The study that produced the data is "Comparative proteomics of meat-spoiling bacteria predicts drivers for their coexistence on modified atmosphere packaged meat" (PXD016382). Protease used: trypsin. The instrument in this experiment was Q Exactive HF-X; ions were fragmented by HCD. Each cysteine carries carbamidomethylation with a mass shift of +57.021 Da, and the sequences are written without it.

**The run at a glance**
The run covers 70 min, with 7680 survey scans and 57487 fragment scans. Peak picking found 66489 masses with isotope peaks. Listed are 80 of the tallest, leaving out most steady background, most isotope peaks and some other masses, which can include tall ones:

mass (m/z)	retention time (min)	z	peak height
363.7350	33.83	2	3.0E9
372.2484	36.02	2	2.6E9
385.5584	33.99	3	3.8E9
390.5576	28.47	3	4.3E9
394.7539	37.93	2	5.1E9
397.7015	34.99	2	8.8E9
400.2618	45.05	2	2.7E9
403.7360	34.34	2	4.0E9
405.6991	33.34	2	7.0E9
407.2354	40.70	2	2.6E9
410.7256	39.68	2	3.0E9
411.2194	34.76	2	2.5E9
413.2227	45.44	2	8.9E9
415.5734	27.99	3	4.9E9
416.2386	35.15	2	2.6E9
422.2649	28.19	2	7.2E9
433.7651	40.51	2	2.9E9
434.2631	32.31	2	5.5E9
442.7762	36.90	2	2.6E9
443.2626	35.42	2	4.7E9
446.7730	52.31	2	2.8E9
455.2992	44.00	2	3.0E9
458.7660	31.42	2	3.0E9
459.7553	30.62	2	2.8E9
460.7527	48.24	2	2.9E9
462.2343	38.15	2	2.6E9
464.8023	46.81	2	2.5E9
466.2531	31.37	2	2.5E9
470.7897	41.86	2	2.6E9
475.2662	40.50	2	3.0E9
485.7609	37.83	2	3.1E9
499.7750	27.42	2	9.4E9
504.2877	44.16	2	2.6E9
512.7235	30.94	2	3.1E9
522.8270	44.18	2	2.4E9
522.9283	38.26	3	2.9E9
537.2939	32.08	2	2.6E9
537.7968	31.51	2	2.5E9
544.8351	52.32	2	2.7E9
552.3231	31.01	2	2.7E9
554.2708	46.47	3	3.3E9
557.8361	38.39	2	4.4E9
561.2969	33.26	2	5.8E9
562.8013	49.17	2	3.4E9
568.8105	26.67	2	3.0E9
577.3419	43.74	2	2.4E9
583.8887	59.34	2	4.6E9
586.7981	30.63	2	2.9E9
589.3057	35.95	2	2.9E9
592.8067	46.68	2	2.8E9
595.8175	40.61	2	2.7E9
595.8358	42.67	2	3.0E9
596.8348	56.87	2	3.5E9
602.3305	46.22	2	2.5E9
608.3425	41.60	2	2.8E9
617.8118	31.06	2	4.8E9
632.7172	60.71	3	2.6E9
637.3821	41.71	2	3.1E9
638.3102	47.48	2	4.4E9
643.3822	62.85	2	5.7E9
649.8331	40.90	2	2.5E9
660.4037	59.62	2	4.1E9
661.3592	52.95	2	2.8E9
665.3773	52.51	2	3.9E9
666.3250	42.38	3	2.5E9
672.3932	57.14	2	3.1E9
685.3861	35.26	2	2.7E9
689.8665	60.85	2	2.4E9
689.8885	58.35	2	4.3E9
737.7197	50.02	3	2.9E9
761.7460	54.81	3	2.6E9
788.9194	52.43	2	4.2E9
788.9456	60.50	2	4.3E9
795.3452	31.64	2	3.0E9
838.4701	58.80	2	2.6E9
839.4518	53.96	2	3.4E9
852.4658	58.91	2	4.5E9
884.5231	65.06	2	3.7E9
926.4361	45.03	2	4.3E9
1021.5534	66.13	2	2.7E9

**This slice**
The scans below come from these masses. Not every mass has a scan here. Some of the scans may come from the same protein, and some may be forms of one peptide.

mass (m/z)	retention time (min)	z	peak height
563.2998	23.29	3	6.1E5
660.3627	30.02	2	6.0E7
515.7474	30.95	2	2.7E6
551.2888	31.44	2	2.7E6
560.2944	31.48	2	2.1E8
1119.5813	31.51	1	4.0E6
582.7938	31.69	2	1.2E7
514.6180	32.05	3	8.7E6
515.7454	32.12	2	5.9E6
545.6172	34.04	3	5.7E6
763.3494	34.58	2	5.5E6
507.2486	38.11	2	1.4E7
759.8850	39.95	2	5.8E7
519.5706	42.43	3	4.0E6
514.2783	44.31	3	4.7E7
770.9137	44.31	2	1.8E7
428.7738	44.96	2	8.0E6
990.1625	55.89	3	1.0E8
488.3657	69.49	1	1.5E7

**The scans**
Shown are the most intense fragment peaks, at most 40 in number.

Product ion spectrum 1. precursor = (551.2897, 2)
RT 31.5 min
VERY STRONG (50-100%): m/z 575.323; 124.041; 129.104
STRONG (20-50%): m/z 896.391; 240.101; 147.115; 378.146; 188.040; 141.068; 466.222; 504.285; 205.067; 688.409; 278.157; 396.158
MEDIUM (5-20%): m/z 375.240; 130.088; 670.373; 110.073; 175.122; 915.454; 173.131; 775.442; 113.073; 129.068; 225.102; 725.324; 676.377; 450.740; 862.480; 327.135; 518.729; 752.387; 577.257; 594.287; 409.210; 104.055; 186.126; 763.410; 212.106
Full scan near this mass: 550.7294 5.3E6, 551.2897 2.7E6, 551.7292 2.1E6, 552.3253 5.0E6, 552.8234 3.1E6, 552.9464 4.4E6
Marked peaks:
- 175.122: y1
- 212.106: a2
- 240.101: b2
- 327.135: b3
- 375.240: y3
- 396.158: b4-H2O
- 504.285: y4
- 575.323: y5
- 688.409: y6
- 775.442: y7
- 862.480: y8
Candidates, best first: {"(pyro)-EQSSIAETVR": 0.75}

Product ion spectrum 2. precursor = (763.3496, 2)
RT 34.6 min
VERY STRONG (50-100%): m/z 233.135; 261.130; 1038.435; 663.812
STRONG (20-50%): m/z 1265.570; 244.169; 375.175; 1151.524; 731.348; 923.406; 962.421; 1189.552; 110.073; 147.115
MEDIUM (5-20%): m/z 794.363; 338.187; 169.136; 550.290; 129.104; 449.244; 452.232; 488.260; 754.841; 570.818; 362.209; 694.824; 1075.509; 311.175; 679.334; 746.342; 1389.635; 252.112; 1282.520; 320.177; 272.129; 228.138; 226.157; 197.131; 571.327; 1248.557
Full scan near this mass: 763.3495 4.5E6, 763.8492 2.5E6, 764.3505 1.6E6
Marked peaks:
- 129.104: y1-H2O
- 147.115: y1
- 197.131: b2-CH4SO
- 228.138: internal LN
- 233.135: a2
- 261.130: b2
- 311.175: b3-CH4SO
- 362.209: y3
- 375.175: b3
- 449.244: y4
- 488.260: b4
- 550.290: y5
- 679.334: y6
- 731.348: precursor-CH4SO++
- 754.841: precursor-NH3++
- 794.363: y7
- 923.406: y8
- 1038.435: y9
- 1151.524: y10
- 1265.570: y11
Candidates, best first: {"M(ox)LNLDEDETSSQK": 0.99}
Probable second peptide in the scan: SIHNISEGYESYK, charge 2, m/z 763.87; its peaks: b3 338.187, b4 452.232, y6 746.342, y8 962.421, y9 1075.509, y10 1189.552

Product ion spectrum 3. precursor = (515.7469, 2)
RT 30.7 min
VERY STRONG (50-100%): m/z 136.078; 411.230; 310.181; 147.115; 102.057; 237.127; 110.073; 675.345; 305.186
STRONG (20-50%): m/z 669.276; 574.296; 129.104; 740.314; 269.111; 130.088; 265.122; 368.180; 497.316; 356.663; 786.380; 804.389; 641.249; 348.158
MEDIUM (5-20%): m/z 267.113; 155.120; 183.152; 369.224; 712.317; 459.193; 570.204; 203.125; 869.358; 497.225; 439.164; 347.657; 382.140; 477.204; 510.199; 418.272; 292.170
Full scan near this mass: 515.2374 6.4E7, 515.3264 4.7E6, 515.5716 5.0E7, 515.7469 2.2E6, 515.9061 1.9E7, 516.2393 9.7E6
Marked peaks:
- 136.078: immonium Y
Candidates, best first: {"NTDLM(ox)TYR at M+1": 0.40}

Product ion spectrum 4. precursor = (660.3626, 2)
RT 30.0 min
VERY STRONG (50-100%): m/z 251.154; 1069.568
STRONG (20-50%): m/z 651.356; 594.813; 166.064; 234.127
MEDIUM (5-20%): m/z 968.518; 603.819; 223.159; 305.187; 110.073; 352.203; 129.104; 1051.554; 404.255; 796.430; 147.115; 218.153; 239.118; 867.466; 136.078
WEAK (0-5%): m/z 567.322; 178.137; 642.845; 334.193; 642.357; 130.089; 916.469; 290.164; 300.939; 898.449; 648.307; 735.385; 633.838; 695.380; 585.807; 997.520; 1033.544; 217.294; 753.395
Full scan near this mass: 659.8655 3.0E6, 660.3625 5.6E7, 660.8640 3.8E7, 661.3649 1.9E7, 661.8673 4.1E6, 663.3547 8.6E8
Marked peaks:
- 110.073: immonium H
- 129.104: y1-H2O
- 130.089: y1-NH3
- 136.078: immonium Y
- 147.115: y1
- 218.153: y2
- 223.159: a2
- 239.118: internal HT
- 251.154: b2
- 305.187: y3
- 334.193: b3-H2O
- 352.203: b3
- 404.255: y4
- 567.322: y5
- 594.813: y11-H2O++
- 603.819: y11++
- 651.356: precursor-H2O++
- 695.380: y6
- 735.385: b7-H2O
- 753.395: b7
- 796.430: y7
- 867.466: y8
- 898.449: b8-H2O
- 916.469: b8
- 968.518: y9
- 997.520: b9-H2O
- 1051.554: y10-H2O
- 1069.568: y10
Candidates, best first: {"LHTTATQYVSAK": 0.99}

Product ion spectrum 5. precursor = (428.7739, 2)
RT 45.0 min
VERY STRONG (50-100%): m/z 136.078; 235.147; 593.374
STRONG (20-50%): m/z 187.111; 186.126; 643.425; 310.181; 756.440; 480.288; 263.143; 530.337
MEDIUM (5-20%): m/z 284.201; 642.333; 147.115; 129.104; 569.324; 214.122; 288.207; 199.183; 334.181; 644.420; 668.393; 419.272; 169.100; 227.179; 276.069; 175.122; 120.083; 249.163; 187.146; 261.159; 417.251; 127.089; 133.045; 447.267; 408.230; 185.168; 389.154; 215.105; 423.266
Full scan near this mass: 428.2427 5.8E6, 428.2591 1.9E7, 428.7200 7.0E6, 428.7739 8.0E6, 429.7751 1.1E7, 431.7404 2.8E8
Marked peaks:
- 175.122: y1
- 186.126: a2
- 214.122: b2
- 288.207: y2
- 310.181: b3-NH3
- 417.251: y3
- 423.266: b4-NH3
- 530.337: y4
- 643.425: y5
Candidates, best first: {"NVIIEIR": 0.99}

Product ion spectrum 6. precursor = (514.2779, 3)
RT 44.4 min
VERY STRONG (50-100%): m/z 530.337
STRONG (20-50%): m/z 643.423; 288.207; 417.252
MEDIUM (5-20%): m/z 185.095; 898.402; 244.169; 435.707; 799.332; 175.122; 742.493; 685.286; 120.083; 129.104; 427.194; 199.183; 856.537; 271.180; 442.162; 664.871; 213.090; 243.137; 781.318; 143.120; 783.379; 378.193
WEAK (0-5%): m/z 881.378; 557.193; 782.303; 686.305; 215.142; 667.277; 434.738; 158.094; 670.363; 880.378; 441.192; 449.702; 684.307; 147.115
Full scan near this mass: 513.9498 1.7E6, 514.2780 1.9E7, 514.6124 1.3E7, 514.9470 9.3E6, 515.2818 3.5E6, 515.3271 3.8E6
Compared with scan 5, this peptide measures about 684.28 Da heavier. The peaks in common include that scan's y1, y2, y3, y4 and y5. Moved by the same mass: that scan's b2 to 898.402 (b8 here).
Marked peaks:
- 158.094: y1-NH3
- 175.122: y1
- 185.095: a2
- 213.090: b2
- 215.142: internal IE-CO
- 243.137: internal IE
- 271.180: y2-NH3
- 288.207: y2
- 417.252: y3
- 441.192: b8-NH3++
- 442.162: b4
- 449.702: b8++
- 530.337: y4
- 557.193: b5
- 643.423: y5
- 664.871: y11++
- 667.277: b6-H2O
- 684.307: internal PNDDKN
- 685.286: b6
- 742.493: y6
- 781.318: b7-H2O
- 782.303: b7-NH3
- 799.332: b7
- 856.537: y7
- 881.378: b8-NH3
- 898.402: b8
Candidates, best first: {"DPNDDKNVIIEIR": 0.99}

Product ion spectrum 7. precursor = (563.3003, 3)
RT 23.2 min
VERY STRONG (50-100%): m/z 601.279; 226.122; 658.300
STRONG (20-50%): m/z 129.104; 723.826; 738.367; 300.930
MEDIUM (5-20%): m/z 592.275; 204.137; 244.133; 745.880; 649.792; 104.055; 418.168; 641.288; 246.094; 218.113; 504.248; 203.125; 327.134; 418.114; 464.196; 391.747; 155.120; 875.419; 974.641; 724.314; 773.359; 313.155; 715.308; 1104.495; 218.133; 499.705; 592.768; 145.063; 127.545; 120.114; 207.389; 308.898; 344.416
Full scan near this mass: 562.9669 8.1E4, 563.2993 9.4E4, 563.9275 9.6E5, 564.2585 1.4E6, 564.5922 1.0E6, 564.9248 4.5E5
Marked peaks: no assignments
Candidates, best first: no reliable match

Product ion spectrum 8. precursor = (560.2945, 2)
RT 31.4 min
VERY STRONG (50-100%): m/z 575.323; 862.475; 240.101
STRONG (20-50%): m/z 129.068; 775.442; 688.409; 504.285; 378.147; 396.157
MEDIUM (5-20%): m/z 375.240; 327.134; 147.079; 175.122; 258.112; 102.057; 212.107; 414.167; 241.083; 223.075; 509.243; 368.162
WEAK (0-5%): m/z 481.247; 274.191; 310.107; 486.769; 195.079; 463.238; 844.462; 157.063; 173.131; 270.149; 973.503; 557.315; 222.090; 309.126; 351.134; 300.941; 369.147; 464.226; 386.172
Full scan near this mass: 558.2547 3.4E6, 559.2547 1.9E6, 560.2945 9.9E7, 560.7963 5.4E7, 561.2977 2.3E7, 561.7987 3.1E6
Marked peaks:
- 102.057: a1
- 175.122: y1
- 240.101: b2-H2O
- 241.083: b2-NH3
- 258.112: b2
- 274.191: y2
- 327.134: b3-H2O
- 375.240: y3
- 414.167: b4-H2O
- 486.769: y9-H2O++
- 504.285: y4
- 557.315: y5-H2O
- 575.323: y5
- 688.409: y6
- 775.442: y7
- 844.462: y8-H2O
- 862.475: y8
- 973.503: y9-NH3
Candidates, best first: {"EQSSIAETVR": 0.99}

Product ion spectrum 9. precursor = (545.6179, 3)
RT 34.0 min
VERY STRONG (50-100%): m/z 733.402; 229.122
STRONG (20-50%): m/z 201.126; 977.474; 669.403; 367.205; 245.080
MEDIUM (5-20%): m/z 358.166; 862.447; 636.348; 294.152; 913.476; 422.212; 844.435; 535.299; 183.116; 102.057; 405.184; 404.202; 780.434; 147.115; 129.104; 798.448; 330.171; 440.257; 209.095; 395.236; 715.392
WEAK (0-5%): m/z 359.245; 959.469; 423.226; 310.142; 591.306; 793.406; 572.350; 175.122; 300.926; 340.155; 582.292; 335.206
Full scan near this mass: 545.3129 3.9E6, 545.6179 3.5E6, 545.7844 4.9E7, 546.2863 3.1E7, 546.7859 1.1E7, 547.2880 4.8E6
Marked peaks:
- 102.057: a1
- 147.115: y1
- 201.126: a2
- 229.122: b2
- 582.292: b5-H2O
- 591.306: y5
- 793.406: y7
Candidates, best first: {"EVNKEIETTSDEIK": 0.90}

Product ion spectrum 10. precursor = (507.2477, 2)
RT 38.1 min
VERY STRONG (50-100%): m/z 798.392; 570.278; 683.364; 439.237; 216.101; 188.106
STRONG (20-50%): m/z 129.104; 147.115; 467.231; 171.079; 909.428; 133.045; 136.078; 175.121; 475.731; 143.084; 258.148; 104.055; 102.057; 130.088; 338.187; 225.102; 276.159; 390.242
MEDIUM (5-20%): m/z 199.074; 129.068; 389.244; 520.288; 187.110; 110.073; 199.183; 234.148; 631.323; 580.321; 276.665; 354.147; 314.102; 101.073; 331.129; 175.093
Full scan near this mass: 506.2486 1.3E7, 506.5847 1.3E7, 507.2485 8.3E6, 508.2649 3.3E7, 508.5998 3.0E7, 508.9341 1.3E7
Marked peaks:
- 104.055: immonium M
- 136.078: immonium Y
- 175.121: y1
- 188.106: a2
- 199.074: b2-NH3
- 216.101: b2
- 314.102: b3-NH3
- 331.129: b3
- 338.187: y2
- 439.237: y3
- 570.278: y4
- 683.364: y5
- 798.392: y6
Candidates, best first: {"NTDLMTYR": 0.99}
Probable second peptide in the scan: LSHEICEQMLEK, charge 3, m/z 506.25; its peaks: y1 147.115, y2 276.159, y3 389.244, b4 467.231, y4 520.288, b5 580.321

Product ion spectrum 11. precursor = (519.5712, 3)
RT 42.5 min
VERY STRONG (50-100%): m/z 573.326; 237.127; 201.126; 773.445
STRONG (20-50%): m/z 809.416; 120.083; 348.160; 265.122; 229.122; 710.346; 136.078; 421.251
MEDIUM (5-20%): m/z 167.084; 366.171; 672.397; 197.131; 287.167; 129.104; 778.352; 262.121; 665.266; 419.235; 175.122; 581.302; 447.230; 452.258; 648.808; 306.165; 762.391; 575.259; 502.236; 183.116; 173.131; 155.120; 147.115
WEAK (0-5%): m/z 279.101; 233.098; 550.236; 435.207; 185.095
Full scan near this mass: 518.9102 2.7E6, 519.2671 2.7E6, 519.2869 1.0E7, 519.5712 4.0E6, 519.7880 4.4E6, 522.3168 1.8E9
Marked peaks:
- 120.083: immonium F
- 175.122: y1
- 233.098: a2
- 306.165: y2
- 435.207: y3
- 550.236: y4
- 648.808: y10++
- 665.266: y5
- 778.352: y6
Candidates, best first: {"EMFNEKLDDEMR": 0.90}
Probable second peptide in the scan: DIVEETGFK, charge 2, m/z 519.27; its peaks: y1 147.115, b2 229.122, y4 452.258, y5 581.302, y6 710.346, y7 809.416

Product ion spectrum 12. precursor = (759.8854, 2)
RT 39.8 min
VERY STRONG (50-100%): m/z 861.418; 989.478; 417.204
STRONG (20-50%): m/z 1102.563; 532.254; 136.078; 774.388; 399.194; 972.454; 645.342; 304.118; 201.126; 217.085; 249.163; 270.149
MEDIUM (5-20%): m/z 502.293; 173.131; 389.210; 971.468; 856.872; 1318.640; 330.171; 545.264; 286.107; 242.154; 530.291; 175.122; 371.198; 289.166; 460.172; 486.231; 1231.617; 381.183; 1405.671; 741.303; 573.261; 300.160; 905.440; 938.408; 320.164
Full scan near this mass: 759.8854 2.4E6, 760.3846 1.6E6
Marked peaks:
- 173.131: a2
- 175.122: y1
- 201.126: b2
- 217.085: internal SE
- 242.154: internal IQ
- 270.149: b3-H2O
- 286.107: internal SSE-H2O
- 289.166: y2
- 304.118: internal SSE
- 330.171: internal SEI
- 371.198: internal EIQ
- 389.210: a4
- 399.194: b4-H2O
- 417.204: b4
- 502.293: a5
- 530.291: b5
- 532.254: y4
- 645.342: y5
- 774.388: y6
- 861.418: y7
- 971.468: y8-H2O
- 972.454: y8-NH3
- 989.478: y8
- 1102.563: y9
- 1231.617: y10
- 1318.640: y11
- 1405.671: y12
Candidates, best first: {"ISSEIQSEIDQNR": 0.99}

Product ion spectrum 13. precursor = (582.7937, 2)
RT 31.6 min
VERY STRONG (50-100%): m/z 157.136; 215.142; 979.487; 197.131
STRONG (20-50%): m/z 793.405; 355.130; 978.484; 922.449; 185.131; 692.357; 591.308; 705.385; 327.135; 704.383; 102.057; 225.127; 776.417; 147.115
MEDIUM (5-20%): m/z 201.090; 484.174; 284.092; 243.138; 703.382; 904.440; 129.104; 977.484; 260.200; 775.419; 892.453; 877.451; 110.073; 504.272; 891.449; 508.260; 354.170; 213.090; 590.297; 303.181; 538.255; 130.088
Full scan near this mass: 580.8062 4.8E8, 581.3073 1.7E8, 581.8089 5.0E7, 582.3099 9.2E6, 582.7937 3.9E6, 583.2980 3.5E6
Against scan 9, this peptide measures about 470.26 Da lighter. Recurring here: that scan's y1, y5 and y7.
Marked peaks:
- 102.057: a1
- 129.104: y1-H2O
- 130.088: y1-NH3
- 147.115: y1
- 215.142: a2
- 225.127: b2-H2O
- 243.138: b2
- 260.200: y2
- 354.170: b3-H2O
- 504.272: y4
- 591.308: y5
- 692.357: y6
- 793.405: y7
- 904.440: y8-H2O
- 922.449: y8
Candidates, best first: {"EIETTSDEIK": 0.99}

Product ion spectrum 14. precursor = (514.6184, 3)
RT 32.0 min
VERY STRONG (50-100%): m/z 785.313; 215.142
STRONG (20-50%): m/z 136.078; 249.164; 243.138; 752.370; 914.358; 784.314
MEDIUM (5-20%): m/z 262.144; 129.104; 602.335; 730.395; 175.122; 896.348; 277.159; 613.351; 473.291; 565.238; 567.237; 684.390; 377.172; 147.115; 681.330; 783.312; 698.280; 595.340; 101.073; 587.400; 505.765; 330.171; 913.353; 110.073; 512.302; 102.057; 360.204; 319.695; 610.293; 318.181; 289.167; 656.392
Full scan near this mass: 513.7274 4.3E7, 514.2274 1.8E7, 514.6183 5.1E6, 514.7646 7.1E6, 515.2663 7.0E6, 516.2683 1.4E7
Marked peaks:
- 101.073: immonium Q
- 102.057: immonium E
- 175.122: y1
- 360.204: y3
- 473.291: y4
- 512.302: b5
- 595.340: b6-H2O
- 602.335: y5
- 613.351: b6
- 656.392: a7
- 684.390: b7
- 730.395: y6
Candidates, best first: {"RLNAGTAQQELNAR": 0.99}
Probable second peptide in the scan: IESMGMDDK, charge 2, m/z 513.23; its peaks: y1 147.115, b2 243.138, y2 262.144, b3 330.171, y3 377.172, y5 565.238, y7 783.312

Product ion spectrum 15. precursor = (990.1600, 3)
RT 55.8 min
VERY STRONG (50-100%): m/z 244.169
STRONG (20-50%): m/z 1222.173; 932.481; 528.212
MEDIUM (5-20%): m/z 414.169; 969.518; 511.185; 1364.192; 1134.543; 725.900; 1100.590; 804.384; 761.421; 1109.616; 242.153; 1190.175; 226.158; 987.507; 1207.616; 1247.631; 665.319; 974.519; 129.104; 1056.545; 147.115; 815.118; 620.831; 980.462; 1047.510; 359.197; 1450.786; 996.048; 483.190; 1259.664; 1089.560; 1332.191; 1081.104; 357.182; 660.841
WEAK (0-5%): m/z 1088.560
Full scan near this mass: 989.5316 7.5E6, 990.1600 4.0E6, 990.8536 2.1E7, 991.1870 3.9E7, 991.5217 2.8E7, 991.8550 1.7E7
Marked peaks:
- 129.104: y1-H2O
- 147.115: y1
- 242.153: b2
- 665.319: y6
- 804.384: b13++
- 932.481: y9
- 1047.510: y10
- 1134.543: y11
- 1247.631: y12
Candidates, best first: {"LQMVEDRYESLNELLSDPAVTSDTNK at M+1": 0.90}

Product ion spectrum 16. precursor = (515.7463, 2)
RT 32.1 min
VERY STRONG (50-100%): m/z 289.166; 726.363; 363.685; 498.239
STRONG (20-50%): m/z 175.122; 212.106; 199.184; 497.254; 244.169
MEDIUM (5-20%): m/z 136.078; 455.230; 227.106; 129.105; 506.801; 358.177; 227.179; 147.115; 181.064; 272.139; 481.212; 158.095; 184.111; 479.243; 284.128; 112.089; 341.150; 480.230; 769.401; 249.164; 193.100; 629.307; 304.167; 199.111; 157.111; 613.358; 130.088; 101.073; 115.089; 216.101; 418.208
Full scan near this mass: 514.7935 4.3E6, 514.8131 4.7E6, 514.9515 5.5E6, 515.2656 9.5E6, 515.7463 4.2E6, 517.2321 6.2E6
Marked peaks:
- 130.088: y1-NH3
- 136.078: immonium Y
- 147.115: y1
- 244.169: y2
- 769.401: y6
Candidates, best first: {"NM(ox)SQFYPK": 0.90}

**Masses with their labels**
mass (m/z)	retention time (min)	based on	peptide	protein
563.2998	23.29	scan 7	unknown	-
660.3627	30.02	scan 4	LHTTATQYVSAK	mrnC
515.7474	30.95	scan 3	NTDLM(ox)TYR at M+1 (only a guess)	mrnC, if the peptide is right
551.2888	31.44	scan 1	(pyro)-EQSSIAETVR (uncertain)	prfA, if the peptide is right
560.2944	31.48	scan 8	EQSSIAETVR	prfA
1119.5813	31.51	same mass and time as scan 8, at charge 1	EQSSIAETVR	prfA
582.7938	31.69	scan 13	EIETTSDEIK	Uncharacterized protein (A0A1D2LFL9)
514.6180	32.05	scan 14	RLNAGTAQQELNAR	Uncharacterized protein (A0A1D2LFL9)
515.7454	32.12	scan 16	NM(ox)SQFYPK	Uncharacterized protein (A0A1D2LFL9)
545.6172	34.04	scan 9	EVNKEIETTSDEIK	Uncharacterized protein (A0A1D2LFL9)
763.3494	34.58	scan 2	M(ox)LNLDEDETSSQK	Uncharacterized protein (A0A1D2LFL9)
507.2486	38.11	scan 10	NTDLMTYR	mrnC
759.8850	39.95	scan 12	ISSEIQSEIDQNR	prfA
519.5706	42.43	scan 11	EMFNEKLDDEMR	prfA
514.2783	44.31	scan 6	DPNDDKNVIIEIR	prfA
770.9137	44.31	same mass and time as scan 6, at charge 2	DPNDDKNVIIEIR	prfA
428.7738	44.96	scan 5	NVIIEIR	prfA
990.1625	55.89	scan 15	LQMVEDRYESLNELLSDPAVTSDTNK at M+1	prfA
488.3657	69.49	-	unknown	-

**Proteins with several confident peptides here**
- Scans 2, 9, 13, 14 and 16: 5 peptides of Uncharacterized protein (CNY62_10190, A0A1D2LFL9). These scans cover residues 8-20, 88-101, 127-134 and 331-344 of its 356 residues.
- Scans 4 and 10: 2 peptides of Mini-ribonuclease 3 (mrnC, A0A1D2JV83). These scans cover residues 39-50 and 87-94 of its 135 residues. Scan 3 may belong here too.
- Scans 5, 6, 8, 11, 12 and 15: 6 peptides of Peptide chain release factor 1 (prfA, A0A1D2KDG6). These scans cover residues 5-30, 37-46, 63-74, 103-115 and 280-292 of its 356 residues. Scan 1 may belong here too.